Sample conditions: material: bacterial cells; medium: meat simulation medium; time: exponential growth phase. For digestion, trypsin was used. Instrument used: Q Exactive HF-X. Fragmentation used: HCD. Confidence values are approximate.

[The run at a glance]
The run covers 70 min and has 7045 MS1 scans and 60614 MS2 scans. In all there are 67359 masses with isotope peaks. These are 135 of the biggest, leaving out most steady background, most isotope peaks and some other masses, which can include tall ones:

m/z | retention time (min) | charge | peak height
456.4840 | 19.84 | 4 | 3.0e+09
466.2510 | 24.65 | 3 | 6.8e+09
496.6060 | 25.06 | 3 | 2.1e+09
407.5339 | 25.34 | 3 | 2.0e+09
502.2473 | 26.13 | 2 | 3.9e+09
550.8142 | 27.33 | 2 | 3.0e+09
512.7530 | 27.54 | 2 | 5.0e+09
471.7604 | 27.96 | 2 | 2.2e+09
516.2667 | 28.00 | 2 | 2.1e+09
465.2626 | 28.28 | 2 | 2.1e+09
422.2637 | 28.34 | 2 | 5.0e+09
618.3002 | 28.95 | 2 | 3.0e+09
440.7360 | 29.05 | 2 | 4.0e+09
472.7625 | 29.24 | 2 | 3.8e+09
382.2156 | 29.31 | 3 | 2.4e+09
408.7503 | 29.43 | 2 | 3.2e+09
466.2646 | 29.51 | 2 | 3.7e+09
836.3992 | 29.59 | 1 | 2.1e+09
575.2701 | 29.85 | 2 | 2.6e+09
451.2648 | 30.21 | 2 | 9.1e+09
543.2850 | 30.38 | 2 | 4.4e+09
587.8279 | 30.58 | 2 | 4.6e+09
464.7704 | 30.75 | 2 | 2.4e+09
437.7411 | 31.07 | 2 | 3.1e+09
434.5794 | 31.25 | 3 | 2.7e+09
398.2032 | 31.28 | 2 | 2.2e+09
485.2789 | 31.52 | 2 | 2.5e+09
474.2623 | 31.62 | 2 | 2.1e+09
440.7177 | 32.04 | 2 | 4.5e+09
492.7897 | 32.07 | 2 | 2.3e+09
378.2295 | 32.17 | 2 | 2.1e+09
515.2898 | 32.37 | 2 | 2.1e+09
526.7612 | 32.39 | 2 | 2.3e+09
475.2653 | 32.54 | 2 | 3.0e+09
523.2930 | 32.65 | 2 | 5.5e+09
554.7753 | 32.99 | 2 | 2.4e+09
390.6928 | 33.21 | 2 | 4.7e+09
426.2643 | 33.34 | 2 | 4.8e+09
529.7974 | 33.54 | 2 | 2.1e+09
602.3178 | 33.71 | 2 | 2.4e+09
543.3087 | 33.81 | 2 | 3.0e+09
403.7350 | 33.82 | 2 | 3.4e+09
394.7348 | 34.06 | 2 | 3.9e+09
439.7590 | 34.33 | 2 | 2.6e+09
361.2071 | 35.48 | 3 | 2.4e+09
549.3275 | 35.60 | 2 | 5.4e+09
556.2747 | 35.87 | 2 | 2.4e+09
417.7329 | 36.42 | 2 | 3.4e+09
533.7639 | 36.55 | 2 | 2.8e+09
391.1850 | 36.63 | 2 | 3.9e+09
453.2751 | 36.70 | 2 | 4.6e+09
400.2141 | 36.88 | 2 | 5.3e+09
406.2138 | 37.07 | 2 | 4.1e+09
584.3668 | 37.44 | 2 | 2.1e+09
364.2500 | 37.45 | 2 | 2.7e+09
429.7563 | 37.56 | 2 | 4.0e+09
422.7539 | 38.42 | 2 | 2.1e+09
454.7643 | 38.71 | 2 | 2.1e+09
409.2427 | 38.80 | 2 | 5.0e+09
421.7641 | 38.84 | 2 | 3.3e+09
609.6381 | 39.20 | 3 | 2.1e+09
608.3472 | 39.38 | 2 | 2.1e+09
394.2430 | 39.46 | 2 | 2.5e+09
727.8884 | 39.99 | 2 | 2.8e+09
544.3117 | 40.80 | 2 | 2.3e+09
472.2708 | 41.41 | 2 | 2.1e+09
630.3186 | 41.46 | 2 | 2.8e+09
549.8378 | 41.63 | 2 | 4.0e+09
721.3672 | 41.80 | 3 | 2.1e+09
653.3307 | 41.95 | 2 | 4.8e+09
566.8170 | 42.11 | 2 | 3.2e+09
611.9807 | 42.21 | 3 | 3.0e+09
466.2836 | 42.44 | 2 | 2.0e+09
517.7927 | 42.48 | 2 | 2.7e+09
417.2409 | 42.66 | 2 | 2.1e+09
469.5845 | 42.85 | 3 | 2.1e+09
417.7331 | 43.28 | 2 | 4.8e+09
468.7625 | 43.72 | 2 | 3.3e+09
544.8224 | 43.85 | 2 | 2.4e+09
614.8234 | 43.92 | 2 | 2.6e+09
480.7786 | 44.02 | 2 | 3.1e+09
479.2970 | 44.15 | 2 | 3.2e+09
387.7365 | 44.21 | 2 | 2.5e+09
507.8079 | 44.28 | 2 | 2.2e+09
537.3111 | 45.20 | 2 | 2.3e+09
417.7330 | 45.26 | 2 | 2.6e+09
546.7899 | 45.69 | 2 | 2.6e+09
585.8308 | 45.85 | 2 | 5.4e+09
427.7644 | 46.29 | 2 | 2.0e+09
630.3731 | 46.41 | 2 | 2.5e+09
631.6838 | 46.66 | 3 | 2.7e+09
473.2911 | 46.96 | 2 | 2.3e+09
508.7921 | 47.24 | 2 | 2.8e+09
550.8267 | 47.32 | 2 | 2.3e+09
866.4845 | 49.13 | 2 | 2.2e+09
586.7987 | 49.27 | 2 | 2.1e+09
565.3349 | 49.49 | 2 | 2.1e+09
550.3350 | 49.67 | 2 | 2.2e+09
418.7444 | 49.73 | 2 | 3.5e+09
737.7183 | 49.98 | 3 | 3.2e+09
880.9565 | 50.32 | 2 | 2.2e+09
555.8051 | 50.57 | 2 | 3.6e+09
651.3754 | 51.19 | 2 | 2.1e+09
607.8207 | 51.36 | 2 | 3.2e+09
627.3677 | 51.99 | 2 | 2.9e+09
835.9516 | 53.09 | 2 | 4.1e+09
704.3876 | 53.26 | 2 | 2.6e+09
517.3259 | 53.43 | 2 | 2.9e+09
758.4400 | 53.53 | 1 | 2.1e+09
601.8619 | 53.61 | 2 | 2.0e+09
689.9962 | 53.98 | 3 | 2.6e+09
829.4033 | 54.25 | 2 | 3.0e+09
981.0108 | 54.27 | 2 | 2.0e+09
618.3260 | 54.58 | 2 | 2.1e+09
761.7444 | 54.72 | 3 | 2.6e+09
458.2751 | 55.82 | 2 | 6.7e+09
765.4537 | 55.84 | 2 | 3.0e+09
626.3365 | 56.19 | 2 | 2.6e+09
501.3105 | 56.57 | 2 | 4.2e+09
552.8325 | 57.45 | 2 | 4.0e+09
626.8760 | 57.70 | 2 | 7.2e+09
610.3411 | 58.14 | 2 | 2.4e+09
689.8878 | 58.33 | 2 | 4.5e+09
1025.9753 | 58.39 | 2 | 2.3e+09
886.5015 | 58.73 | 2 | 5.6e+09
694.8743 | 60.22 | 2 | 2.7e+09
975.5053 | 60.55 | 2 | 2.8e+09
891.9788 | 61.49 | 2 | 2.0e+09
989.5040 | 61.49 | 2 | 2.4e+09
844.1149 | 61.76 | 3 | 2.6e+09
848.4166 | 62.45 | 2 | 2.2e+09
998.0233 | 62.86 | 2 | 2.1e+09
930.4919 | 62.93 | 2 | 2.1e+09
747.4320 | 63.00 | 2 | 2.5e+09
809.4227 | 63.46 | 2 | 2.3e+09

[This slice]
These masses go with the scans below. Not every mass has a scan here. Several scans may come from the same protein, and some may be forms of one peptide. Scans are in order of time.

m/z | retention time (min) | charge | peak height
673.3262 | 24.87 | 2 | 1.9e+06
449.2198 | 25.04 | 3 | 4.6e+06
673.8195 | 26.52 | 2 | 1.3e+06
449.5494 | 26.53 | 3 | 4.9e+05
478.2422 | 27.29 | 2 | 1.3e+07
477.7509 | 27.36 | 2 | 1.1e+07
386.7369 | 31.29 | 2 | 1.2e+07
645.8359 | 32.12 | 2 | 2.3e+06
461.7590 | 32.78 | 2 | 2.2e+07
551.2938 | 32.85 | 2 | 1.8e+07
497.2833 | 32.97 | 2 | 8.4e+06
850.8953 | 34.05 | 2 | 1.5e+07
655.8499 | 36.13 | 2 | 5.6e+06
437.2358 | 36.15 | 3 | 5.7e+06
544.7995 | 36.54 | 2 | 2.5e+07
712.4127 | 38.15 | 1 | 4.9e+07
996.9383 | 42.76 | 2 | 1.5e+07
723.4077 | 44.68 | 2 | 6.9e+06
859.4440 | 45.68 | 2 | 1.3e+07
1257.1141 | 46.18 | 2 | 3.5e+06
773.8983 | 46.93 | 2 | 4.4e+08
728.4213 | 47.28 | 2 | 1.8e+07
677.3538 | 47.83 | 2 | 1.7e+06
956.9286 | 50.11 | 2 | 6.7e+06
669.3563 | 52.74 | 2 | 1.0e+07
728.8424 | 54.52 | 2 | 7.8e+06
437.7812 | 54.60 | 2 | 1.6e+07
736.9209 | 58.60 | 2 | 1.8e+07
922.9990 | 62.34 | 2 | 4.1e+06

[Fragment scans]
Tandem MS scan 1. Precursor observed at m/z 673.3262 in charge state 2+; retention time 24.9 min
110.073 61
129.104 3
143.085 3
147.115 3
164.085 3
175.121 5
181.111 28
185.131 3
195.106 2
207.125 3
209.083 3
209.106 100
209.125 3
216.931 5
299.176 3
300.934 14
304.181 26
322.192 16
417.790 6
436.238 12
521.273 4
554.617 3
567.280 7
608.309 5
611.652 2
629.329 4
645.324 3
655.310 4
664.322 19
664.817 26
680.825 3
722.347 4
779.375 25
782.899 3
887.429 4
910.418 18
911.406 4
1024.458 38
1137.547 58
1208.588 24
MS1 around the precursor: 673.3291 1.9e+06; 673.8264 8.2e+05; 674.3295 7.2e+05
Ranked matches: {"HALNMGNSGTSTR": "very strong"}
Peak labels:
110.073 61 imm(H)
129.104 3 unassigned
143.085 3 unassigned
147.115 3 unassigned
164.085 3 unassigned
175.121 5 y_1
181.111 28 a_2
185.131 3 AL internal
195.106 2 unassigned
207.125 3 unassigned
209.083 3 unassigned
209.106 100 b_2
209.125 3 unassigned
216.931 5 unassigned
299.176 3 ALN internal
300.934 14 unassigned
304.181 26 b_3-H2O
322.192 16 b_3
417.790 6 unassigned
436.238 12 b_4
521.273 4 y_5
554.617 3 unassigned
567.280 7 b_5
608.309 5 y_6
611.652 2 unassigned
629.329 4 unassigned
645.324 3 unassigned
655.310 4 unassigned
664.322 19 parent-H2O++
664.817 26 parent-NH3++
680.825 3 unassigned
722.347 4 y_7
779.375 25 y_8
782.899 3 unassigned
887.429 4 unassigned
910.418 18 y_9
911.406 4 unassigned
1024.458 38 y_10
1137.547 58 y_11
1208.588 24 y_12

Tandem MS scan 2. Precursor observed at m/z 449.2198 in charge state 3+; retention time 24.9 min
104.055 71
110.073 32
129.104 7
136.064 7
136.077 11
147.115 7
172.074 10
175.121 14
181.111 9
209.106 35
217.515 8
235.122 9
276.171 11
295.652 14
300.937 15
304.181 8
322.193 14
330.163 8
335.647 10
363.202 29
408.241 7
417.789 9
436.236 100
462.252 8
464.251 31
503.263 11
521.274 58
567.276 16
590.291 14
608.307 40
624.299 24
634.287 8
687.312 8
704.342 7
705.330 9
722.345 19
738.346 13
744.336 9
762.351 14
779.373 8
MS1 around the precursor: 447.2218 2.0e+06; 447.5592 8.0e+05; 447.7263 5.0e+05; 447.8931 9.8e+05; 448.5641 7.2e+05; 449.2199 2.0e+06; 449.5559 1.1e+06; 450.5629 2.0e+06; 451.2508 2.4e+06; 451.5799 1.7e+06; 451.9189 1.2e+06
Same neutral mass as scan 1, in a different charge state and at about the same time. The peaks in common include scan 1's b_3, b_4, b_5, y_1, y_5, y_6, y_7 and y_8.
Ranked matches: {"HALNMGNSGTSTR": "very strong"}
Peak labels:
104.055 71 imm(M)
110.073 32 imm(H)
129.104 7 unassigned
136.064 7 unassigned
136.077 11 unassigned
147.115 7 unassigned
172.074 10 GN internal
175.121 14 y_1
181.111 9 a_2
209.106 35 b_2
217.515 8 unassigned
235.122 9 unassigned
276.171 11 y_2
295.652 14 y_6-H2O++
300.937 15 unassigned
304.181 8 b_3-H2O
322.193 14 b_3
330.163 8 unassigned
335.647 10 unassigned
363.202 29 y_3
408.241 7 a_4
417.789 9 unassigned
436.236 100 b_4
462.252 8 unassigned
464.251 31 y_4
503.263 11 y_5-H2O
521.274 58 y_5
567.276 16 b_5
590.291 14 y_6-H2O
608.307 40 y_6
624.299 24 b_6
634.287 8 unassigned
687.312 8 unassigned
704.342 7 y_7-H2O
705.330 9 y_7-NH3
722.345 19 y_7
738.346 13 b_7
744.336 9 unassigned
762.351 14 y_8-NH3
779.373 8 y_8

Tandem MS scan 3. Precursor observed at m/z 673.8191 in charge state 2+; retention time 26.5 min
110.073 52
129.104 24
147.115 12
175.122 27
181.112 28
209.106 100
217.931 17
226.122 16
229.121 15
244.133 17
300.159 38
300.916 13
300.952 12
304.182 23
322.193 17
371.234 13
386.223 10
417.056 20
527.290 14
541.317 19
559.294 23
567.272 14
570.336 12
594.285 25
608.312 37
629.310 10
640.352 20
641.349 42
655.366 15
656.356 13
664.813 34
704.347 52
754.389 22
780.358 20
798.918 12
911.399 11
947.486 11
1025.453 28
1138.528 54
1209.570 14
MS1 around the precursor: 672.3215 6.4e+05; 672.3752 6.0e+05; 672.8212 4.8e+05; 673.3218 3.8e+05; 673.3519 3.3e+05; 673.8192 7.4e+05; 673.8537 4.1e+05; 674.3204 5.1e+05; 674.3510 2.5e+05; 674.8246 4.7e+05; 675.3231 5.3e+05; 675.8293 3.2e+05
Compared with scan 1, this peptide measures about 0.99 Da heavier. Shared peaks include that scan's b_2, b_3, b_5, y_1 and y_6. Shifted by that mass: scan 1's y_8 to 780.358, y_9 to 911.399, y_10 to 1025.453, y_11 to 1138.528, y_12 to 1209.570.
Ranked matches: {"HALNMGN(+0.98)SGTSTR": "very strong"}
Peak labels:
110.073 52 imm(H)
129.104 24 unassigned
147.115 12 unassigned
175.122 27 y_1
181.112 28 a_2
209.106 100 b_2
217.931 17 unassigned
226.122 16 unassigned
229.121 15 unassigned
244.133 17 unassigned
300.159 38 unassigned
300.916 13 unassigned
300.952 12 unassigned
304.182 23 b_3-H2O
322.193 17 b_3
371.234 13 unassigned
386.223 10 unassigned
417.056 20 unassigned
527.290 14 unassigned
541.317 19 unassigned
559.294 23 unassigned
567.272 14 b_5
570.336 12 unassigned
594.285 25 unassigned
608.312 37 y_6
629.310 10 unassigned
640.352 20 unassigned
641.349 42 unassigned
655.366 15 unassigned
656.356 13 unassigned
664.813 34 parent-H2O++
704.347 52 unassigned
754.389 22 unassigned
780.358 20 y_8
798.918 12 unassigned
911.399 11 y_9
947.486 11 unassigned
1025.453 28 y_10
1138.528 54 y_11
1209.570 14 y_12

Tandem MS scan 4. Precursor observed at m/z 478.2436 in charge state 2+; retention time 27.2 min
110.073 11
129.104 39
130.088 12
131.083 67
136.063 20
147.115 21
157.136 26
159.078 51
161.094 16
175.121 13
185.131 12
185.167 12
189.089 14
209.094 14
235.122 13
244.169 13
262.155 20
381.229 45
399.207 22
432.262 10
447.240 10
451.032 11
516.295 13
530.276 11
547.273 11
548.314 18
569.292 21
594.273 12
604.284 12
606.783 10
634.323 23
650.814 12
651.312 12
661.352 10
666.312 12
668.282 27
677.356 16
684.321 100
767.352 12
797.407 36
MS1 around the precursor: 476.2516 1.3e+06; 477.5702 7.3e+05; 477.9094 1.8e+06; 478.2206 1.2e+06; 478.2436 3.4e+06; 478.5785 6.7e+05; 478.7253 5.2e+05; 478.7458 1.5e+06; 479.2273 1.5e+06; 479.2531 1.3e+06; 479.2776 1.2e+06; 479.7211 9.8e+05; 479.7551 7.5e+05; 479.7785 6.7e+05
Ranked matches: {"SALN(+0.98)GMPHK": "very strong"}
Peak labels:
110.073 11 imm(H)
129.104 39 y_1-H2O
130.088 12 y_1-NH3
131.083 67 a_2
136.063 20 unassigned
147.115 21 y_1
157.136 26 AL-CO internal
159.078 51 b_2
161.094 16 unassigned
175.121 13 unassigned
185.131 12 AL internal
185.167 12 unassigned
189.089 14 unassigned
209.094 14 unassigned
235.122 13 PH internal
244.169 13 a_3
262.155 20 unassigned
381.229 45 y_3
399.207 22 y_7++
432.262 10 unassigned
447.240 10 unassigned
451.032 11 unassigned
516.295 13 unassigned
530.276 11 unassigned
547.273 11 unassigned
548.314 18 unassigned
569.292 21 y_5
594.273 12 unassigned
604.284 12 unassigned
606.783 10 unassigned
634.323 23 unassigned
650.814 12 unassigned
651.312 12 unassigned
661.352 10 unassigned
666.312 12 unassigned
668.282 27 unassigned
677.356 16 unassigned
684.321 100 y_6
767.352 12 unassigned
797.407 36 y_7

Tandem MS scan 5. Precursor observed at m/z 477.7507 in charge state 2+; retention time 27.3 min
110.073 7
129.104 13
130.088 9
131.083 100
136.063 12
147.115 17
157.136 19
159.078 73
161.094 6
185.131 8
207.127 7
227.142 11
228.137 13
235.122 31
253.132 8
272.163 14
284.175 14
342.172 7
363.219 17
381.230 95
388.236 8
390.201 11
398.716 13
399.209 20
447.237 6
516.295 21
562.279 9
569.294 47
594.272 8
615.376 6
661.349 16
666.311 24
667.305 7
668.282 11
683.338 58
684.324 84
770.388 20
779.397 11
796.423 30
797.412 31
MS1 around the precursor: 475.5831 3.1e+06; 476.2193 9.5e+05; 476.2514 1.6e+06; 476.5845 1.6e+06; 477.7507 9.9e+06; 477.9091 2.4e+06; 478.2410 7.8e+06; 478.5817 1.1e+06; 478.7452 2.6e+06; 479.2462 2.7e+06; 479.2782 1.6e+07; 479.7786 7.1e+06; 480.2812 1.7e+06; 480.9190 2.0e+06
Against scan 4, this peptide measures about 0.99 Da lighter. The peaks in common include scan 4's b_2, y_1, y_3 and y_5. Shifted by that mass, divided by the ion's charge: that scan's y_6 to 683.338, y_7 to 796.423, y_7++ to 398.716.
Ranked matches: {"SALNGMPHK": "very strong"}
Peak labels:
110.073 7 imm(H)
129.104 13 y_1-H2O
130.088 9 y_1-NH3
131.083 100 a_2
136.063 12 unassigned
147.115 17 y_1
157.136 19 AL-CO internal
159.078 73 b_2
161.094 6 unassigned
185.131 8 AL internal
207.127 7 PH-CO internal
227.142 11 unassigned
228.137 13 LN internal
235.122 31 PH internal
253.132 8 unassigned
272.163 14 b_3
284.175 14 y_2
342.172 7 y_6++
363.219 17 y_3-H2O
381.230 95 y_3
388.236 8 unassigned
390.201 11 y_7-NH3++
398.716 13 y_7++
399.209 20 unassigned
447.237 6 unassigned
516.295 21 unassigned
562.279 9 unassigned
569.294 47 y_5
594.272 8 unassigned
615.376 6 unassigned
661.349 16 unassigned
666.311 24 y_6-NH3
667.305 7 unassigned
668.282 11 unassigned
683.338 58 y_6
684.324 84 unassigned
770.388 20 unassigned
779.397 11 y_7-NH3
796.423 30 y_7
797.412 31 unassigned

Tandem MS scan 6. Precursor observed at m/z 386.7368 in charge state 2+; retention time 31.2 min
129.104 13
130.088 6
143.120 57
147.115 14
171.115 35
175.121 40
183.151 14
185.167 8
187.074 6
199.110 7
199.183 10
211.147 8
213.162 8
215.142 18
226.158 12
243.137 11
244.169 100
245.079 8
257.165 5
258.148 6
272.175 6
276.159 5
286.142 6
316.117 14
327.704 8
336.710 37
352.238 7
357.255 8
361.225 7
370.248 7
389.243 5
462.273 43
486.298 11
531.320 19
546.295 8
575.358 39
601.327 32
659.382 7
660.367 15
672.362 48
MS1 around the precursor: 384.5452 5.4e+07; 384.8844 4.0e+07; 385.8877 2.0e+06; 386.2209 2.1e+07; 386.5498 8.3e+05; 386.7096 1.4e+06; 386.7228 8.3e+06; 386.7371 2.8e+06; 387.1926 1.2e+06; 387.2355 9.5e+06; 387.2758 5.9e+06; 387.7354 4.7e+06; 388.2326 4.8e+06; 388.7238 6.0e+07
Ranked matches: no confident match

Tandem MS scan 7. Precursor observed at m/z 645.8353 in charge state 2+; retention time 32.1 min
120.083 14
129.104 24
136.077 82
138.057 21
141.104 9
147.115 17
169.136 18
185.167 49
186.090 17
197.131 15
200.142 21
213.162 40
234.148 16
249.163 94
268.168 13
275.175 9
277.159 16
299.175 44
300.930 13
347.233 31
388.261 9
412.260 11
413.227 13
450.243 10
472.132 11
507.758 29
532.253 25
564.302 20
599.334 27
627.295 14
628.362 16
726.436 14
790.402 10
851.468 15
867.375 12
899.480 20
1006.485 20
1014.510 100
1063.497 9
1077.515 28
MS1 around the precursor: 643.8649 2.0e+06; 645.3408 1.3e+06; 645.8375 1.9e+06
Ranked matches: {"YLN(+0.98)GGSVSVHTR": "moderate"}
Peak labels:
120.083 14 unassigned
129.104 24 unassigned
136.077 82 imm(Y)
138.057 21 unassigned
141.104 9 unassigned
147.115 17 unassigned
169.136 18 unassigned
185.167 49 unassigned
186.090 17 unassigned
197.131 15 unassigned
200.142 21 unassigned
213.162 40 unassigned
234.148 16 unassigned
249.163 94 a_2
268.168 13 unassigned
275.175 9 unassigned
277.159 16 b_2
299.175 44 unassigned
300.930 13 unassigned
347.233 31 unassigned
388.261 9 unassigned
412.260 11 unassigned
413.227 13 y_3
450.243 10 y_9++
472.132 11 unassigned
507.758 29 y_10++
532.253 25 unassigned
564.302 20 y_11++
599.334 27 y_5
627.295 14 unassigned
628.362 16 unassigned
726.436 14 unassigned
790.402 10 unassigned
851.468 15 unassigned
867.375 12 unassigned
899.480 20 y_9
1006.485 20 unassigned
1014.510 100 y_10
1063.497 9 unassigned
1077.515 28 unassigned

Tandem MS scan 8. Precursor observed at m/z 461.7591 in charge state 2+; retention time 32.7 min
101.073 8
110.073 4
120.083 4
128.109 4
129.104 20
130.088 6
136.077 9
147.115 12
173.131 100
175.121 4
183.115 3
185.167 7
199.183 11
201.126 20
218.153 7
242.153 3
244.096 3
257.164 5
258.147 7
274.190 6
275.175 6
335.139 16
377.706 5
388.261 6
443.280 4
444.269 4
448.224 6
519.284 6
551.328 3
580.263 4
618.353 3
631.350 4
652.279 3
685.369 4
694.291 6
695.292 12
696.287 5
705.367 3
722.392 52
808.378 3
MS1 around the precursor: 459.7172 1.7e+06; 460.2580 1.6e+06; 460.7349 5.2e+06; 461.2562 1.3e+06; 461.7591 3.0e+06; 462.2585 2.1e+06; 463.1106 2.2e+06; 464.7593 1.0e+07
Ranked matches: {"TVGNYLQK": "very strong"}
Peak labels:
101.073 8 imm(Q)
110.073 4 unassigned
120.083 4 unassigned
128.109 4 unassigned
129.104 20 y_1-H2O
130.088 6 y_1-NH3
136.077 9 imm(Y)
147.115 12 y_1
173.131 100 a_2
175.121 4 unassigned
183.115 3 b_2-H2O
185.167 7 unassigned
199.183 11 unassigned
201.126 20 b_2
218.153 7 unassigned
242.153 3 LQ internal
244.096 3 unassigned
257.164 5 y_2-H2O
258.147 7 b_3
274.190 6 unassigned
275.175 6 y_2
335.139 16 GNY internal
377.706 5 unassigned
388.261 6 y_3
443.280 4 unassigned
444.269 4 unassigned
448.224 6 GNYL internal
519.284 6 unassigned
551.328 3 y_4
580.263 4 unassigned
618.353 3 unassigned
631.350 4 unassigned
652.279 3 unassigned
685.369 4 unassigned
694.291 6 unassigned
695.292 12 unassigned
696.287 5 unassigned
705.367 3 y_6-NH3
722.392 52 y_6
808.378 3 unassigned

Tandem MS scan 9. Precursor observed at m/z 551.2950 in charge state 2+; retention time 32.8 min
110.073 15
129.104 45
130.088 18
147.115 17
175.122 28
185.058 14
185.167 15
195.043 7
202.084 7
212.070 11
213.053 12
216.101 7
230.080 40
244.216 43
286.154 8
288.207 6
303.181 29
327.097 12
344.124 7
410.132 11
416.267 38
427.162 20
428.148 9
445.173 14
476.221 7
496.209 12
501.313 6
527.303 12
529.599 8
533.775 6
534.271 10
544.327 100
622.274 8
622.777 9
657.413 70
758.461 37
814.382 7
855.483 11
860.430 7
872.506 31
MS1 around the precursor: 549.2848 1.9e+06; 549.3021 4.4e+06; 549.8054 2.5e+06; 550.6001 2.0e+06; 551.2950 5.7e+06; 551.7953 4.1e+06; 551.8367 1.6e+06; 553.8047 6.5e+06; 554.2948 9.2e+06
Ranked matches: {"DNNTIQIQR": "very strong"}
Peak labels:
110.073 15 unassigned
129.104 45 unassigned
130.088 18 unassigned
147.115 17 unassigned
175.122 28 y_1
185.058 14 unassigned
185.167 15 unassigned
195.043 7 unassigned
202.084 7 a_2
212.070 11 b_2-H2O
213.053 12 b_2-NH3
216.101 7 NT internal
230.080 40 b_2
244.216 43 unassigned
286.154 8 y_2-NH3
288.207 6 unassigned
303.181 29 y_2
327.097 12 b_3-NH3
344.124 7 b_3
410.132 11 unassigned
416.267 38 y_3
427.162 20 b_4-H2O
428.148 9 b_4-NH3
445.173 14 b_4
476.221 7 unassigned
496.209 12 unassigned
501.313 6 unassigned
527.303 12 y_4-NH3
529.599 8 unassigned
533.775 6 unassigned
534.271 10 unassigned
544.327 100 y_4
622.274 8 unassigned
622.777 9 unassigned
657.413 70 y_5
758.461 37 y_6
814.382 7 unassigned
855.483 11 y_7-NH3
860.430 7 unassigned
872.506 31 y_7

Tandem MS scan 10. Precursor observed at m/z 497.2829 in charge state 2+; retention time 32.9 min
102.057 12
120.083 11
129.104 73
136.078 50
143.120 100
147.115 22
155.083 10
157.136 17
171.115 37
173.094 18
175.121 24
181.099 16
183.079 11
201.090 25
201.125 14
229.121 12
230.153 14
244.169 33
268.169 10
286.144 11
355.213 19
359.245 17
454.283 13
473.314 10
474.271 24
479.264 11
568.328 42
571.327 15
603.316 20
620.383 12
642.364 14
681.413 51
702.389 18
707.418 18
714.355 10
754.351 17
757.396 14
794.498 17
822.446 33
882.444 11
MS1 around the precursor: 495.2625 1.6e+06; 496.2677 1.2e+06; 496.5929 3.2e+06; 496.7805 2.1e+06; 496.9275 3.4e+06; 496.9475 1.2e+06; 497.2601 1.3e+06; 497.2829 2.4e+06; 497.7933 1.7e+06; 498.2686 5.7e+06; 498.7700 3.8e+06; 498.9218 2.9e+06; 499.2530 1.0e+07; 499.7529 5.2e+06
Ranked matches: {"GLDSFTKPK via the M+1 peak": "very strong"}
Peak labels:
102.057 12 unassigned
120.083 11 imm(F)
129.104 73 y_1-H2O
136.078 50 unassigned
143.120 100 a_2
147.115 22 y_1
155.083 10 unassigned
157.136 17 unassigned
171.115 37 b_2
173.094 18 unassigned
175.121 24 unassigned
181.099 16 unassigned
183.079 11 unassigned
201.090 25 unassigned
201.125 14 unassigned
229.121 12 unassigned
230.153 14 unassigned
244.169 33 y_2
268.169 10 unassigned
286.144 11 b_3
355.213 19 unassigned
359.245 17 unassigned
454.283 13 unassigned
473.314 10 y_4
474.271 24 unassigned
479.264 11 unassigned
568.328 42 unassigned
571.327 15 unassigned
603.316 20 unassigned
620.383 12 y_5
642.364 14 unassigned
681.413 51 unassigned
702.389 18 unassigned
707.418 18 y_6
714.355 10 unassigned
754.351 17 unassigned
757.396 14 unassigned
794.498 17 unassigned
822.446 33 y_7
882.444 11 unassigned

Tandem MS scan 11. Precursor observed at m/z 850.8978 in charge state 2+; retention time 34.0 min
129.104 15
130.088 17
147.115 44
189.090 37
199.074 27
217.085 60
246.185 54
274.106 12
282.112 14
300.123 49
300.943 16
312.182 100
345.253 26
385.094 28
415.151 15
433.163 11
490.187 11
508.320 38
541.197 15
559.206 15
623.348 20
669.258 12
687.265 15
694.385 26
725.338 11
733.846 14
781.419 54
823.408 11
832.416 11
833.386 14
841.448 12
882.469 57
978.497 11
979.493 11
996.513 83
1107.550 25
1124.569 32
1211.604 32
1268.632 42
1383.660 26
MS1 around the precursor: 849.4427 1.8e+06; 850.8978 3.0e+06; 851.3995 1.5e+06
Ranked matches: {"DTTDGSQNTSADYVVK": "very strong"}
Peak labels:
129.104 15 y_1-H2O
130.088 17 y_1-NH3
147.115 44 y_1
189.090 37 a_2
199.074 27 b_2-H2O
217.085 60 b_2
246.185 54 y_2
274.106 12 TDG internal
282.112 14 unassigned
300.123 49 b_3-H2O
300.943 16 unassigned
312.182 100 unassigned
345.253 26 y_3
385.094 28 unassigned
415.151 15 b_4-H2O
433.163 11 b_4
490.187 11 b_5
508.320 38 y_4
541.197 15 unassigned
559.206 15 b_6-H2O
623.348 20 y_5
669.258 12 unassigned
687.265 15 b_7-H2O
694.385 26 y_6
725.338 11 unassigned
733.846 14 y_14-H2O++
781.419 54 y_7
823.408 11 unassigned
832.416 11 unassigned
833.386 14 unassigned
841.448 12 unassigned
882.469 57 y_8
978.497 11 y_9-H2O
979.493 11 y_9-NH3
996.513 83 y_9
1107.550 25 y_10-NH3
1124.569 32 y_10
1211.604 32 y_11
1268.632 42 y_12
1383.660 26 y_13

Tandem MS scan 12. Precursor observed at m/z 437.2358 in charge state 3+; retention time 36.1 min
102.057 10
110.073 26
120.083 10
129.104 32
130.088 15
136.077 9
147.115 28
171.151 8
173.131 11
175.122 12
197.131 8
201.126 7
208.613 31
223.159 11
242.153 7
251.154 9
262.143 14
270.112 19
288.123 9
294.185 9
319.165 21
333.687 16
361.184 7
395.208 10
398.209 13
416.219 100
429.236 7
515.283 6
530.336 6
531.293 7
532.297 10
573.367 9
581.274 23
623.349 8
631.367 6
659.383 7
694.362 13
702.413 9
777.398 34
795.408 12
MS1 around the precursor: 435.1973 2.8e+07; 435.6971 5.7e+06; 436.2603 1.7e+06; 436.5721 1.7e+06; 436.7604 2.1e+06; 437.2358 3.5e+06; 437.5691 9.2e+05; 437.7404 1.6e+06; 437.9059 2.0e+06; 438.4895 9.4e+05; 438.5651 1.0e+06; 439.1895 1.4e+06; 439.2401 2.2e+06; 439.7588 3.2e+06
Ranked matches: {"SGLHGEITVPGDK": "very strong"}
Peak labels:
102.057 10 imm(E)
110.073 26 imm(H)
120.083 10 unassigned
129.104 32 y_1-H2O
130.088 15 y_1-NH3
136.077 9 unassigned
147.115 28 y_1
171.151 8 unassigned
173.131 11 TV-CO internal
175.122 12 unassigned
197.131 8 VP internal
201.126 7 TV internal
208.613 31 y_4++
223.159 11 LH-CO internal
242.153 7 unassigned
251.154 9 LH internal
262.143 14 y_2
270.112 19 PGD internal
288.123 9 unassigned
294.185 9 unassigned
319.165 21 y_3
333.687 16 unassigned
361.184 7 unassigned
395.208 10 b_4
398.209 13 b_8++
416.219 100 y_4
429.236 7 unassigned
515.283 6 unassigned
530.336 6 unassigned
531.293 7 unassigned
532.297 10 unassigned
573.367 9 unassigned
581.274 23 b_6
623.349 8 unassigned
631.367 6 unassigned
659.383 7 unassigned
694.362 13 b_7
702.413 9 unassigned
777.398 34 b_8-H2O
795.408 12 b_8

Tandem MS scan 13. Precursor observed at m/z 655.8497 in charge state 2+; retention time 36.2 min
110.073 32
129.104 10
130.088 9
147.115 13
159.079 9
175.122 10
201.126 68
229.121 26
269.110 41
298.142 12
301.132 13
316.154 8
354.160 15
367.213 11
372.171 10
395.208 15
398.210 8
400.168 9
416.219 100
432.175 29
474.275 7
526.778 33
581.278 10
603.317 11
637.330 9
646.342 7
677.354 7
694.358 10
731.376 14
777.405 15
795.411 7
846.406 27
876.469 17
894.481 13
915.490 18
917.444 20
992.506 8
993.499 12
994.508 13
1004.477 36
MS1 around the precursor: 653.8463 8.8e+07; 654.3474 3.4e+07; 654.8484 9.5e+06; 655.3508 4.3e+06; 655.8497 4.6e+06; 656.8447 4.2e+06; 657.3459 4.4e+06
Ranked matches: {"SGLHGEITVPGDK via the M+1 peak": "very strong"}
Peak labels:
110.073 32 imm(H)
129.104 10 y_1-H2O
130.088 9 y_1-NH3
147.115 13 y_1
159.079 9 unassigned
175.122 10 unassigned
201.126 68 TV internal
229.121 26 unassigned
269.110 41 unassigned
298.142 12 unassigned
301.132 13 unassigned
316.154 8 unassigned
354.160 15 unassigned
367.213 11 a_4
372.171 10 unassigned
395.208 15 b_4
398.210 8 b_8++
400.168 9 unassigned
416.219 100 y_4
432.175 29 unassigned
474.275 7 unassigned
526.778 33 y_10++
581.278 10 b_6
603.317 11 y_12-NH3++
637.330 9 unassigned
646.342 7 parent-H2O++
677.354 7 unassigned
694.358 10 b_7
731.376 14 unassigned
777.405 15 b_8-H2O
795.411 7 b_8
846.406 27 unassigned
876.469 17 b_9-H2O
894.481 13 b_9
915.490 18 y_9
917.444 20 unassigned
992.506 8 unassigned
993.499 12 unassigned
994.508 13 unassigned
1004.477 36 unassigned

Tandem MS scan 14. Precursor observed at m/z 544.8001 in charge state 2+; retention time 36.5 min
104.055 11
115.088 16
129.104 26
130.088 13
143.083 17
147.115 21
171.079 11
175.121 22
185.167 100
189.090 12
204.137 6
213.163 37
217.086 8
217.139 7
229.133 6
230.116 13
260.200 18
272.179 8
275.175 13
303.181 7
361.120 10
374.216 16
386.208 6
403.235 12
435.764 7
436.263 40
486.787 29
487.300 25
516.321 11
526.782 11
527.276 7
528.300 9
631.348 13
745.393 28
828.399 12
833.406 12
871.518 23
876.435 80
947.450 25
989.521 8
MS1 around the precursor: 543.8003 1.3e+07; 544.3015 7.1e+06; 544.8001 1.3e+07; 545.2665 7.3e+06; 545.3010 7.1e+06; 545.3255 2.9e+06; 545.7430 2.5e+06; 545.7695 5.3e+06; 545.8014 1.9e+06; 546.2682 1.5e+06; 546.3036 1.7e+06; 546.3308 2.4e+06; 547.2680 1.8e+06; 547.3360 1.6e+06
Ranked matches: {"VIMNDIQAGK": "very strong"}
Peak labels:
104.055 11 imm(M)
115.088 16 unassigned
129.104 26 y_1-H2O
130.088 13 y_1-NH3
143.083 17 unassigned
147.115 21 y_1
171.079 11 unassigned
175.121 22 unassigned
185.167 100 a_2
189.090 12 unassigned
204.137 6 y_2
213.163 37 b_2
217.086 8 unassigned
217.139 7 unassigned
229.133 6 unassigned
230.116 13 unassigned
260.200 18 unassigned
272.179 8 unassigned
275.175 13 y_3
303.181 7 unassigned
361.120 10 MND internal
374.216 16 unassigned
386.208 6 y_4-NH3
403.235 12 y_4
435.764 7 unassigned
436.263 40 unassigned
486.787 29 unassigned
487.300 25 unassigned
516.321 11 y_5
526.782 11 unassigned
527.276 7 unassigned
528.300 9 unassigned
631.348 13 y_6
745.393 28 y_7
828.399 12 unassigned
833.406 12 unassigned
871.518 23 unassigned
876.435 80 y_8
947.450 25 unassigned
989.521 8 y_9

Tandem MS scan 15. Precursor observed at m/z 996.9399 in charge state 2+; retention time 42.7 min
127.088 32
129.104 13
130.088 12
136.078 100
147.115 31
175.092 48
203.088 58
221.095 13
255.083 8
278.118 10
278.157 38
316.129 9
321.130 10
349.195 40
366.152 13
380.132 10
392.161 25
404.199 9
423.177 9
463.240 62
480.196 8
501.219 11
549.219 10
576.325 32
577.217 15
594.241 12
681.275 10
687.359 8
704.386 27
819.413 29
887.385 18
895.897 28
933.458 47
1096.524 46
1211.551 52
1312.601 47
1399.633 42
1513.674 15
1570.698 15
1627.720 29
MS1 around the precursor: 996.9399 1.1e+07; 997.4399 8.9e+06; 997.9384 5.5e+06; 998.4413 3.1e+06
Ranked matches: {"AMYGGNSTDYNDQLNAMK": "very strong"}
Peak labels:
127.088 32 unassigned
129.104 13 y_1-H2O
130.088 12 y_1-NH3
136.078 100 imm(Y)
147.115 31 y_1
175.092 48 a_2
203.088 58 b_2
221.095 13 YG internal
255.083 8 unassigned
278.118 10 YN internal
278.157 38 y_2
316.129 9 GGNS internal
321.130 10 unassigned
349.195 40 y_3
366.152 13 b_3
380.132 10 unassigned
392.161 25 YGGN internal
404.199 9 unassigned
423.177 9 b_4
463.240 62 y_4
480.196 8 b_5
501.219 11 unassigned
549.219 10 unassigned
576.325 32 y_5
577.217 15 b_6-NH3
594.241 12 b_6
681.275 10 b_7
687.359 8 y_6-NH3
704.386 27 y_6
819.413 29 y_7
887.385 18 y_16-NH3++
895.897 28 y_16++
933.458 47 y_8
1096.524 46 y_9
1211.551 52 y_10
1312.601 47 y_11
1399.633 42 y_12
1513.674 15 y_13
1570.698 15 y_14
1627.720 29 y_15

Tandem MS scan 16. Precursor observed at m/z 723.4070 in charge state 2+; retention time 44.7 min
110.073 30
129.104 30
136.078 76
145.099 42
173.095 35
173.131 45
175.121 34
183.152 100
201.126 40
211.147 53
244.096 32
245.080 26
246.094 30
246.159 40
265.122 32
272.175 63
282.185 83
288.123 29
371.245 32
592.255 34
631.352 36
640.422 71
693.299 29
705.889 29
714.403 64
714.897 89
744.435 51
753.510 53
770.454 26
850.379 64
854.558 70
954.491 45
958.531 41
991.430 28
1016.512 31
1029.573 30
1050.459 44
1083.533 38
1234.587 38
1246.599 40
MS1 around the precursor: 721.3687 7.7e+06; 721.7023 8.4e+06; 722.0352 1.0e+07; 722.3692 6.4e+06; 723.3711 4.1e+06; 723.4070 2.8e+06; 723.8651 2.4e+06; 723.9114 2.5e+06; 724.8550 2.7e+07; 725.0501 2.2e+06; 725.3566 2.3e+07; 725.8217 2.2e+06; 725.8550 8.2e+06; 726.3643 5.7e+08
Ranked matches: {"(-17.03)-QQTNHTIGVIVPR": "very strong"}
Peak labels:
110.073 30 imm(H)
129.104 30 unassigned
136.078 76 unassigned
145.099 42 unassigned
173.095 35 unassigned
173.131 45 unassigned
175.121 34 y_1
183.152 100 unassigned
201.126 40 unassigned
211.147 53 unassigned
244.096 32 unassigned
245.080 26 unassigned
246.094 30 unassigned
246.159 40 unassigned
265.122 32 unassigned
272.175 63 y_2
282.185 83 unassigned
288.123 29 unassigned
371.245 32 y_3
592.255 34 b_5
631.352 36 unassigned
640.422 71 y_6
693.299 29 b_6
705.889 29 unassigned
714.403 64 parent-H2O++
714.897 89 parent-NH3++
744.435 51 unassigned
753.510 53 y_7
770.454 26 unassigned
850.379 64 unassigned
854.558 70 y_8
954.491 45 unassigned
958.531 41 unassigned
991.430 28 unassigned
1016.512 31 unassigned
1029.573 30 unassigned
1050.459 44 unassigned
1083.533 38 unassigned
1234.587 38 unassigned
1246.599 40 unassigned

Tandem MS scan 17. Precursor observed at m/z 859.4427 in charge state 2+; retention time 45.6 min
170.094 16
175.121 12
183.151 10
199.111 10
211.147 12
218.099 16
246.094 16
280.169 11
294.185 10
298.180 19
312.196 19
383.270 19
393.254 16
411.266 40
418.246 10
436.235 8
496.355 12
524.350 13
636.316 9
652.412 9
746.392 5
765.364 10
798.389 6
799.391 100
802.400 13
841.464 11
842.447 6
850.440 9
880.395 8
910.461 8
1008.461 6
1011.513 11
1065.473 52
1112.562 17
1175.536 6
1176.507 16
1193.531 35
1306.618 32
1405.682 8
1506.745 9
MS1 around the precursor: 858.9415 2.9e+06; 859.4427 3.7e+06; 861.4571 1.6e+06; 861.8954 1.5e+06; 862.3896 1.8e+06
Ranked matches: {"LPTVIQGQDEAEFNR via the M+1 peak": "very strong"}
Peak labels:
170.094 16 unassigned
175.121 12 y_1
183.151 10 a_2
199.111 10 PT internal
211.147 12 b_2
218.099 16 unassigned
246.094 16 unassigned
280.169 11 PTV-H2O internal
294.185 10 b_3-H2O
298.180 19 PTV internal
312.196 19 b_3
383.270 19 a_4
393.254 16 b_4-H2O
411.266 40 b_4
418.246 10 unassigned
436.235 8 y_3
496.355 12 a_5
524.350 13 b_5
636.316 9 y_5
652.412 9 b_6
746.392 5 unassigned
765.364 10 y_6
798.389 6 unassigned
799.391 100 unassigned
802.400 13 y_14++
841.464 11 unassigned
842.447 6 unassigned
850.440 9 unassigned
880.395 8 y_7
910.461 8 unassigned
1008.461 6 unassigned
1011.513 11 unassigned
1065.473 52 y_9
1112.562 17 unassigned
1175.536 6 unassigned
1176.507 16 y_10-NH3
1193.531 35 y_10
1306.618 32 y_11
1405.682 8 y_12
1506.745 9 y_13

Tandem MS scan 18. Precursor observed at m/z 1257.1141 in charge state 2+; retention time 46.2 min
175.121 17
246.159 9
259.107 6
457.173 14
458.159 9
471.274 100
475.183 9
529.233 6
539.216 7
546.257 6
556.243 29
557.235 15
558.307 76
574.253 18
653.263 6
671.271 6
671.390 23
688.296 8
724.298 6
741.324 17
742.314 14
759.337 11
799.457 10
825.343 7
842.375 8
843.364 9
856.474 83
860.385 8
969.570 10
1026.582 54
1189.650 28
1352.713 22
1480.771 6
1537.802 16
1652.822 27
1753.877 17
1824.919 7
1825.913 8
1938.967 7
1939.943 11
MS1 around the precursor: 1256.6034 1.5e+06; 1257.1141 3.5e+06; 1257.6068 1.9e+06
Ranked matches: {"ESSGNVNATN(+0.98)GQYYGIGQLSPQAR via the M+1 peak": "strong"}
Peak labels:
175.121 17 y_1
246.159 9 y_2
259.107 6 SGN internal
457.173 14 b_5-H2O
458.159 9 b_5-NH3
471.274 100 y_4
475.183 9 b_5
529.233 6 unassigned
539.216 7 unassigned
546.257 6 a_6
556.243 29 b_6-H2O
557.235 15 unassigned
558.307 76 y_5
574.253 18 b_6
653.263 6 unassigned
671.271 6 b_7-NH3
671.390 23 y_6
688.296 8 b_7
724.298 6 unassigned
741.324 17 b_8-H2O
742.314 14 b_8-NH3
759.337 11 b_8
799.457 10 y_7
825.343 7 unassigned
842.375 8 b_9-H2O
843.364 9 b_9-NH3
856.474 83 y_8
860.385 8 b_9
969.570 10 y_9
1026.582 54 y_10
1189.650 28 y_11
1352.713 22 y_12
1480.771 6 y_13
1537.802 16 y_14
1652.822 27 y_15
1753.877 17 y_16
1824.919 7 y_17
1825.913 8 y_17 M+1
1938.967 7 y_18
1939.943 11 unassigned

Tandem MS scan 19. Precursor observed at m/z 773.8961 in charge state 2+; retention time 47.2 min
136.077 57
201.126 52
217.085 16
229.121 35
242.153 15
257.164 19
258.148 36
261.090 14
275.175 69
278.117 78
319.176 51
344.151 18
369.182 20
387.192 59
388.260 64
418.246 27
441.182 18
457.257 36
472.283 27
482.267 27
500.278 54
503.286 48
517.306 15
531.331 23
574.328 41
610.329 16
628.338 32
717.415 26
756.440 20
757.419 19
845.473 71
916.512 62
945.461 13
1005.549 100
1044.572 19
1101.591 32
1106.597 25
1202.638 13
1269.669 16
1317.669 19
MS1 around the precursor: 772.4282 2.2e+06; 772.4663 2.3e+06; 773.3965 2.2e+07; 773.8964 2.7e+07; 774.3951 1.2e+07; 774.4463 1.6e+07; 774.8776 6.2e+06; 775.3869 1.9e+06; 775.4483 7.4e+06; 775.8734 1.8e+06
Ranked matches: {"VEDTGQAGAWLVSGR via the M+1 peak": "strong"}
Peak labels:
136.077 57 unassigned
201.126 52 a_2
217.085 16 unassigned
229.121 35 b_2
242.153 15 unassigned
257.164 19 unassigned
258.148 36 unassigned
261.090 14 unassigned
275.175 69 unassigned
278.117 78 unassigned
319.176 51 y_3
344.151 18 b_3
369.182 20 unassigned
387.192 59 unassigned
388.260 64 unassigned
418.246 27 y_4
441.182 18 unassigned
457.257 36 unassigned
472.283 27 unassigned
482.267 27 unassigned
500.278 54 unassigned
503.286 48 unassigned
517.306 15 unassigned
531.331 23 y_5
574.328 41 unassigned
610.329 16 unassigned
628.338 32 unassigned
717.415 26 y_6
756.440 20 unassigned
757.419 19 unassigned
845.473 71 y_8
916.512 62 y_9
945.461 13 unassigned
1005.549 100 unassigned
1044.572 19 y_10
1101.591 32 y_11
1106.597 25 unassigned
1202.638 13 y_12
1269.669 16 unassigned
1317.669 19 y_13

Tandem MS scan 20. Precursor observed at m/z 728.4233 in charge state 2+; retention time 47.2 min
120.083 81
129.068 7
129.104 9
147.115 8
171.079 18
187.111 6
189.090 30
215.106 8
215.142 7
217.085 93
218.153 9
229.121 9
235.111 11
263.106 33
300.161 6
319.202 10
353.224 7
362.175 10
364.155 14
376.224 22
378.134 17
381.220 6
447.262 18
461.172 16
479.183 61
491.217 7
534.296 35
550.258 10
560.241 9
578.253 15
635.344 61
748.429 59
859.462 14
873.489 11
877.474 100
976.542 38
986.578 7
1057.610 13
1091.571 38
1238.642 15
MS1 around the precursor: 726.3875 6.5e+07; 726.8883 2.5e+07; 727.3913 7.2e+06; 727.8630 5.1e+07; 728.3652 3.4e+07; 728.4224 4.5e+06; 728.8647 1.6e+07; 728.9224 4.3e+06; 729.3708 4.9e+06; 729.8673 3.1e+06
Ranked matches: {"ELGVAINQVGSQIK": "strong"}
Peak labels:
120.083 81 unassigned
129.068 7 unassigned
129.104 9 y_1-H2O
147.115 8 y_1
171.079 18 unassigned
187.111 6 unassigned
189.090 30 unassigned
215.106 8 unassigned
215.142 7 a_2
217.085 93 unassigned
218.153 9 unassigned
229.121 9 unassigned
235.111 11 unassigned
263.106 33 unassigned
300.161 6 b_3
319.202 10 unassigned
353.224 7 unassigned
362.175 10 unassigned
364.155 14 unassigned
376.224 22 unassigned
378.134 17 unassigned
381.220 6 b_4-H2O
447.262 18 unassigned
461.172 16 unassigned
479.183 61 unassigned
491.217 7 unassigned
534.296 35 unassigned
550.258 10 unassigned
560.241 9 unassigned
578.253 15 unassigned
635.344 61 unassigned
748.429 59 unassigned
859.462 14 unassigned
873.489 11 y_8
877.474 100 unassigned
976.542 38 unassigned
986.578 7 y_9
1057.610 13 y_10
1091.571 38 unassigned
1238.642 15 unassigned
Probable second peptide in the scan: TDFDVELTSAGTAK, 2+, precursor 727.86. Ions: b_2 217.085, y_2 218.153, y_3 319.202, b_3 364.155, y_4 376.224, y_5 447.262, b_4 479.183, y_6 534.296, b_5 578.253, y_7 635.344, y_8 748.429, y_9 877.474, y_10 976.542, y_11 1091.571, y_12 1238.642

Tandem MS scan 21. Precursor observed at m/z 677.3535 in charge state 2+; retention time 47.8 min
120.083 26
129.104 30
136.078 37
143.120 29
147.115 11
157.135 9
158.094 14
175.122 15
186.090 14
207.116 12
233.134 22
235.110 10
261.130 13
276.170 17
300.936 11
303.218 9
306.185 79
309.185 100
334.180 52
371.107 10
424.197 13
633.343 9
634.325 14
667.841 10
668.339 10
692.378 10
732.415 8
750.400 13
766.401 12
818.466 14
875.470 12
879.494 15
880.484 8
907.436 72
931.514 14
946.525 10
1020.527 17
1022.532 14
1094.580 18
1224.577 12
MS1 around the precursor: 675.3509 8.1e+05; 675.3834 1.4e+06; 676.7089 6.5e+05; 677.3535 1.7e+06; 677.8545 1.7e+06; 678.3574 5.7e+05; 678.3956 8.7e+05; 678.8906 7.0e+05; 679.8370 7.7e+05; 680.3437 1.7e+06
Ranked matches: {"ALM(+15.99)FGAIATGETR": "moderate", "SIMFGAIATGETR": "very weak"}
The fragments do not clearly separate these candidates.
Peak labels (first sequence):
120.083 26 imm(F)
129.104 30 unassigned
136.078 37 unassigned
143.120 29 unassigned
147.115 11 unassigned
157.135 9 a_2
158.094 14 y_1-NH3
175.122 15 y_1
186.090 14 unassigned
207.116 12 unassigned
233.134 22 unassigned
235.110 10 unassigned
261.130 13 unassigned
276.170 17 y_2
300.936 11 unassigned
303.218 9 unassigned
306.185 79 unassigned
309.185 100 unassigned
334.180 52 unassigned
371.107 10 unassigned
424.197 13 unassigned
633.343 9 unassigned
634.325 14 y_6
667.841 10 unassigned
668.339 10 unassigned
692.378 10 unassigned
732.415 8 unassigned
750.400 13 unassigned
766.401 12 unassigned
818.466 14 unassigned
875.470 12 y_9
879.494 15 unassigned
880.484 8 unassigned
907.436 72 unassigned
931.514 14 unassigned
946.525 10 unassigned
1020.527 17 unassigned
1022.532 14 y_10
1094.580 18 unassigned
1224.577 12 unassigned

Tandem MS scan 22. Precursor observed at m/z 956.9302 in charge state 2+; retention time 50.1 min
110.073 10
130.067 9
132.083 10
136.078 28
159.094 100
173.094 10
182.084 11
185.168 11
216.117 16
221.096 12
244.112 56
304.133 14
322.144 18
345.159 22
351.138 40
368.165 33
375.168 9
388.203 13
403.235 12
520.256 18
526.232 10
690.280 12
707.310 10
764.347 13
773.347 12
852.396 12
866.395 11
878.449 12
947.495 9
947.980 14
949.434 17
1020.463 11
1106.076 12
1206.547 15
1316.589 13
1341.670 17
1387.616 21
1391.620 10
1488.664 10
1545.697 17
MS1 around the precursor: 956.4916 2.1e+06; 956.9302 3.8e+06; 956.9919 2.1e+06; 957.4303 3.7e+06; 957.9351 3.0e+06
Ranked matches: {"YGTAENAWAHSQATGWY": "very strong"}
Peak labels:
110.073 10 imm(H)
130.067 9 unassigned
132.083 10 unassigned
136.078 28 imm(Y)
159.094 100 imm(W)
173.094 10 TA internal
182.084 11 y_1
185.168 11 unassigned
216.117 16 GW-CO internal
221.096 12 b_2
244.112 56 GW internal
304.133 14 b_3-H2O
322.144 18 b_3
345.159 22 TGW internal
351.138 40 unassigned
368.165 33 y_2
375.168 9 b_4-H2O
388.203 13 unassigned
403.235 12 unassigned
520.256 18 unassigned
526.232 10 y_4
690.280 12 b_7-NH3
707.310 10 b_7
764.347 13 b_15-H2O++
773.347 12 b_15++
852.396 12 unassigned
866.395 11 b_16++
878.449 12 unassigned
947.495 9 unassigned
947.980 14 unassigned
949.434 17 y_8
1020.463 11 y_9
1106.076 12 unassigned
1206.547 15 y_10
1316.589 13 b_12
1341.670 17 unassigned
1387.616 21 b_13
1391.620 10 y_12
1488.664 10 b_14
1545.697 17 b_15

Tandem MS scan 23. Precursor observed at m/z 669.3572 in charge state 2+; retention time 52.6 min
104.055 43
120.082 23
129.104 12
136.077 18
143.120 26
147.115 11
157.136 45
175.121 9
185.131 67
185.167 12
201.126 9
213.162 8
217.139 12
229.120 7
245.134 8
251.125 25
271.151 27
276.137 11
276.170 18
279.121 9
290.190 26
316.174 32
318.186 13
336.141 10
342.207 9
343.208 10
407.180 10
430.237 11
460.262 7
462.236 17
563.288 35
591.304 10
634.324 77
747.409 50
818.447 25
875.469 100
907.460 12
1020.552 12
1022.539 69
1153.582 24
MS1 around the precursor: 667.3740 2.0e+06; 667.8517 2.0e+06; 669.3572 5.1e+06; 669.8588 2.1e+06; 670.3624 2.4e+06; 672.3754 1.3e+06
Ranked matches: {"ALMFGAIATGETR": "very strong"}
Peak labels:
104.055 43 imm(M)
120.082 23 imm(F)
129.104 12 unassigned
136.077 18 unassigned
143.120 26 unassigned
147.115 11 unassigned
157.136 45 a_2
175.121 9 y_1
185.131 67 b_2
185.167 12 unassigned
201.126 9 unassigned
213.162 8 unassigned
217.139 12 LM-CO internal
229.120 7 unassigned
245.134 8 LM internal
251.125 25 MF-CO internal
271.151 27 unassigned
276.137 11 FGA internal
276.170 18 y_2
279.121 9 MF internal
290.190 26 unassigned
316.174 32 b_3
318.186 13 unassigned
336.141 10 MFG internal
342.207 9 unassigned
343.208 10 unassigned
407.180 10 MFGA internal
430.237 11 unassigned
460.262 7 unassigned
462.236 17 y_4
563.288 35 y_5
591.304 10 b_6
634.324 77 y_6
747.409 50 y_7
818.447 25 y_8
875.469 100 y_9
907.460 12 unassigned
1020.552 12 unassigned
1022.539 69 y_10
1153.582 24 y_11

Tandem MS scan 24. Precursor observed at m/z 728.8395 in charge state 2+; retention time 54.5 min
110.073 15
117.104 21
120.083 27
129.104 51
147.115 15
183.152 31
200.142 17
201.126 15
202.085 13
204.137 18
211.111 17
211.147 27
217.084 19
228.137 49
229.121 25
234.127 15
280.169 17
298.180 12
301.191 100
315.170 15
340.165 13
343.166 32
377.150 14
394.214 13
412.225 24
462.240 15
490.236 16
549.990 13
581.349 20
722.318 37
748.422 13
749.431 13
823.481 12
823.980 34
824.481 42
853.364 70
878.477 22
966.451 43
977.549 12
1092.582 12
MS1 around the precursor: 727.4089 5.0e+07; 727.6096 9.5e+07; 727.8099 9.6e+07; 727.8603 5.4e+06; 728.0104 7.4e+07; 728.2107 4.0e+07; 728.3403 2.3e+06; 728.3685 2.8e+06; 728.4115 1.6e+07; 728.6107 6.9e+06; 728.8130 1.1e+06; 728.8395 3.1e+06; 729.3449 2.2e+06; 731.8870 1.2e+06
Ranked matches: {"IDNFLMSDDVMR via the M+1 peak": "moderate"}
Peak labels:
110.073 15 unassigned
117.104 21 unassigned
120.083 27 imm(F)
129.104 51 unassigned
147.115 15 unassigned
183.152 31 unassigned
200.142 17 unassigned
201.126 15 a_2
202.085 13 unassigned
204.137 18 unassigned
211.111 17 b_2-H2O
211.147 27 unassigned
217.084 19 unassigned
228.137 49 unassigned
229.121 25 b_2
234.127 15 unassigned
280.169 17 unassigned
298.180 12 unassigned
301.191 100 unassigned
315.170 15 a_3
340.165 13 unassigned
343.166 32 b_3
377.150 14 DNF internal
394.214 13 unassigned
412.225 24 unassigned
462.240 15 a_4
490.236 16 b_4
549.990 13 unassigned
581.349 20 unassigned
722.318 37 y_6
748.422 13 unassigned
749.431 13 unassigned
823.481 12 unassigned
823.980 34 unassigned
824.481 42 unassigned
853.364 70 y_7
878.477 22 unassigned
966.451 43 y_8
977.549 12 unassigned
1092.582 12 unassigned

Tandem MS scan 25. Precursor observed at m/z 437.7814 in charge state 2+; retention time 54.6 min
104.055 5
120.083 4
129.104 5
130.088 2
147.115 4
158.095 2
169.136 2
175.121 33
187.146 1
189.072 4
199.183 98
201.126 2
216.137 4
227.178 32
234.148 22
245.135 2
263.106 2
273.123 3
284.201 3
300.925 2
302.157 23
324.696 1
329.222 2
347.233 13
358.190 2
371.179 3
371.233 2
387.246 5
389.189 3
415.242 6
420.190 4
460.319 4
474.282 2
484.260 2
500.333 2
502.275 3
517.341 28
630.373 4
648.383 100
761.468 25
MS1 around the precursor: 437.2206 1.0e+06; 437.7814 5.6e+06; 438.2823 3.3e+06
Ranked matches: {"LLMGLLSK": "very strong"}
Peak labels:
104.055 5 imm(M)
120.083 4 unassigned
129.104 5 y_1-H2O
130.088 2 y_1-NH3
147.115 4 y_1
158.095 2 unassigned
169.136 2 unassigned
175.121 33 unassigned
187.146 1 unassigned
189.072 4 MG internal
199.183 98 a_2
201.126 2 LS internal
216.137 4 y_2-H2O
227.178 32 b_2
234.148 22 y_2
245.135 2 LM internal
263.106 2 unassigned
273.123 3 unassigned
284.201 3 GLL internal
300.925 2 unassigned
302.157 23 LMG internal
324.696 1 y_6++
329.222 2 y_3-H2O
347.233 13 y_3
358.190 2 unassigned
371.179 3 unassigned
371.233 2 GLLS internal
387.246 5 a_4
389.189 3 unassigned
415.242 6 b_4
420.190 4 unassigned
460.319 4 y_4
474.282 2 unassigned
484.260 2 unassigned
500.333 2 unassigned
502.275 3 unassigned
517.341 28 y_5
630.373 4 y_6-H2O
648.383 100 y_6
761.468 25 y_7

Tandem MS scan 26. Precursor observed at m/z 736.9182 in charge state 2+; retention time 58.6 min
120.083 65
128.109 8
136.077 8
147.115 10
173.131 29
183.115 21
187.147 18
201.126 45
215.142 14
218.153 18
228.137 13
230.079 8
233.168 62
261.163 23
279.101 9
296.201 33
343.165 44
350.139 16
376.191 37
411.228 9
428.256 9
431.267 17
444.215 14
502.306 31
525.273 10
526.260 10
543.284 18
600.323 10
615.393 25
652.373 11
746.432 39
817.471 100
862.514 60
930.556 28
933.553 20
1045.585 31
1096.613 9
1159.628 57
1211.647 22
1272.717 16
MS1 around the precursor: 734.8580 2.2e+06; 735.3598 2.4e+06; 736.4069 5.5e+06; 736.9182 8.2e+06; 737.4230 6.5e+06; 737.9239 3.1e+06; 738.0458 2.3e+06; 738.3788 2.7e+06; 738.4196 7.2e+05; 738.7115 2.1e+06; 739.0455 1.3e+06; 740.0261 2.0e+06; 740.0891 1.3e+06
Ranked matches: {"VTINDIAMIANVAK": "very strong"}
Peak labels:
120.083 65 unassigned
128.109 8 unassigned
136.077 8 unassigned
147.115 10 y_1
173.131 29 a_2
183.115 21 b_2-H2O
187.147 18 TI-CO internal
201.126 45 b_2
215.142 14 TI internal
218.153 18 y_2
228.137 13 IN internal
230.079 8 ND internal
233.168 62 unassigned
261.163 23 unassigned
279.101 9 unassigned
296.201 33 b_3-H2O
343.165 44 IND internal
350.139 16 unassigned
376.191 37 unassigned
411.228 9 b_4-NH3
428.256 9 b_4
431.267 17 y_4
444.215 14 TIND internal
502.306 31 y_5
525.273 10 b_5-H2O
526.260 10 b_5-NH3
543.284 18 b_5
600.323 10 unassigned
615.393 25 y_6
652.373 11 unassigned
746.432 39 y_7
817.471 100 y_8
862.514 60 unassigned
930.556 28 y_9
933.553 20 unassigned
1045.585 31 y_10
1096.613 9 unassigned
1159.628 57 y_11
1211.647 22 unassigned
1272.717 16 y_12
Probable second peptide in the scan: FLDYAPITFVSAK, 2+, precursor 736.41. Ions: b_2 261.163, b_3 376.191, y_6 652.373, y_8 862.514, y_9 933.553, y_10 1096.613, y_11 1211.647

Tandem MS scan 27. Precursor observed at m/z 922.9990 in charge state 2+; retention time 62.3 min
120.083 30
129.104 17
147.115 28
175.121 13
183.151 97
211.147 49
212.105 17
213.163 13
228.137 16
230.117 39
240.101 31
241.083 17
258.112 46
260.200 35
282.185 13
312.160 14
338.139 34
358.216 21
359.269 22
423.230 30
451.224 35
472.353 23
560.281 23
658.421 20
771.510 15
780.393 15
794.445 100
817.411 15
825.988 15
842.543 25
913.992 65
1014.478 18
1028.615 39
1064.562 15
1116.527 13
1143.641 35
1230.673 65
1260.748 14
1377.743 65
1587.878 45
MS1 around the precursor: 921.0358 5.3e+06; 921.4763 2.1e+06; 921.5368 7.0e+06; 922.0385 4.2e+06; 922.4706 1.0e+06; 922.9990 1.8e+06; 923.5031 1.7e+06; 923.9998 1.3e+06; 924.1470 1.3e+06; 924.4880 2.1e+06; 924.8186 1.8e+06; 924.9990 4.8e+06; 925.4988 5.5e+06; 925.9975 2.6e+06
Ranked matches: {"QEPIFSDGEALADIVIK": "very strong"}
Peak labels:
120.083 30 imm(F)
129.104 17 y_1-H2O
147.115 28 y_1
175.121 13 unassigned
183.151 97 PI-CO internal
211.147 49 PI internal
212.105 17 unassigned
213.163 13 IV internal
228.137 16 unassigned
230.117 39 a_2
240.101 31 b_2-H2O
241.083 17 b_2-NH3
258.112 46 b_2
260.200 35 y_2
282.185 13 unassigned
312.160 14 unassigned
338.139 34 b_3-NH3
358.216 21 PIF internal
359.269 22 y_3
423.230 30 unassigned
451.224 35 b_4-NH3
472.353 23 y_4
560.281 23 PIFSD internal
658.421 20 y_6
771.510 15 y_7
780.393 15 unassigned
794.445 100 y_15++
817.411 15 unassigned
825.988 15 unassigned
842.543 25 y_8
913.992 65 parent-H2O++
1014.478 18 unassigned
1028.615 39 y_10
1064.562 15 unassigned
1116.527 13 unassigned
1143.641 35 y_11
1230.673 65 y_12
1260.748 14 unassigned
1377.743 65 y_13
1587.878 45 y_15

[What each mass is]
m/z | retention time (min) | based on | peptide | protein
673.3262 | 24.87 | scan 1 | HALNMGNSGTSTR | aroA
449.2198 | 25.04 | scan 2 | HALNMGNSGTSTR | aroA
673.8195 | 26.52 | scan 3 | HALNMGN(+0.98)SGTSTR | aroA
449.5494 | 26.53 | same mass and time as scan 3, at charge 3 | HALNMGN(+0.98)SGTSTR | aroA
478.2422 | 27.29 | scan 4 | SALN(+0.98)GMPHK | LacI family DNA-binding transcriptional regulator (A0A9Q3XTS6)
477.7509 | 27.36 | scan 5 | SALNGMPHK | LacI family DNA-binding transcriptional regulator (A0A9Q3XTS6)
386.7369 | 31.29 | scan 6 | unknown | -
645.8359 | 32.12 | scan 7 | YLN(+0.98)GGSVSVHTR (uncertain) | LacI family DNA-binding transcriptional regulator (A0A9Q3XTS6), if the peptide is right
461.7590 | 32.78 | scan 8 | TVGNYLQK | LacI family DNA-binding transcriptional regulator (A0A9Q3XTS6)
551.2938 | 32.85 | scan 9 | DNNTIQIQR | LacI family DNA-binding transcriptional regulator (A0A9Q3XTS6)
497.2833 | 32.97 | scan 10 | GLDSFTKPK via the M+1 peak | aroA
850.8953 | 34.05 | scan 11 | DTTDGSQNTSADYVVK | Aggregation promoting factrelated surface protein (A0A9Q3XSY1)
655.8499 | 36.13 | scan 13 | SGLHGEITVPGDK via the M+1 peak | aroA
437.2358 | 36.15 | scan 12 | SGLHGEITVPGDK | aroA
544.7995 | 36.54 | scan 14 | VIMNDIQAGK | LacI family DNA-binding transcriptional regulator (A0A9Q3XTS6)
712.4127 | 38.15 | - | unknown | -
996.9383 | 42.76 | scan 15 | AMYGGNSTDYNDQLNAMK | Aggregation promoting factrelated surface protein (A0A9Q3XSY1)
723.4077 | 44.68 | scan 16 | (-17.03)-QQTNHTIGVIVPR | LacI family DNA-binding transcriptional regulator (A0A9Q3XTS6)
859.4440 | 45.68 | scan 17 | LPTVIQGQDEAEFNR via the M+1 peak | LacI family DNA-binding transcriptional regulator (A0A9Q3XTS6)
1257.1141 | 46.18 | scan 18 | ESSGNVNATN(+0.98)GQYYGIGQLSPQAR via the M+1 peak | Aggregation promoting factrelated surface protein (A0A9Q3XSY1)
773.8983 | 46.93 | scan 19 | VEDTGQAGAWLVSGR via the M+1 peak | typA
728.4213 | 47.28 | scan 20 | ELGVAINQVGSQIK | aroA
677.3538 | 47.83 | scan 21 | ALM(+15.99)FGAIATGETR (uncertain) | aroA, if the peptide is right
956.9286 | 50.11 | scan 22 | YGTAENAWAHSQATGWY | Aggregation promoting factrelated surface protein (A0A9Q3XSY1)
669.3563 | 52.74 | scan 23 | ALMFGAIATGETR | aroA
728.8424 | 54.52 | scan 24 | IDNFLMSDDVMR via the M+1 peak (uncertain) | aroA, if the peptide is right
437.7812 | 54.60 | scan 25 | LLMGLLSK | aroA
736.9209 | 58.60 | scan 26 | VTINDIAMIANVAK | LacI family DNA-binding transcriptional regulator (A0A9Q3XTS6)
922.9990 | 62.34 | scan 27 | QEPIFSDGEALADIVIK | aroA

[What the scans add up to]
- Scans 1, 2, 3, 10, 12, 13, 20, 23, 25 and 27: 7 peptides of 3-phosphoshikimate 1-carboxyvinyltransferase (aroA, A0ABM9V0U9). These scans cover residues 10-22, 28-40, 59-72, 77-106 and 279-295 of its 434 residues. Scans 21 and 24 may belong here too.
- Scans 4, 5, 8, 9, 14, 16, 17 and 26: 7 peptides of LacI family DNA-binding transcriptional regulator (C122C_0335, A0A9Q3XTS6). These scans cover residues 5-18, 58-70, 139-171, 200-208 and 298-306 of its 320 residues. Scan 7 may belong here too.
- Scans 11, 15, 18 and 22: 4 peptides of Aggregation promoting factrelated surface protein (C122C_0273, A0A9Q3XSY1). These scans cover residues 28-43, 142-183 and 190-206 of its 206 residues.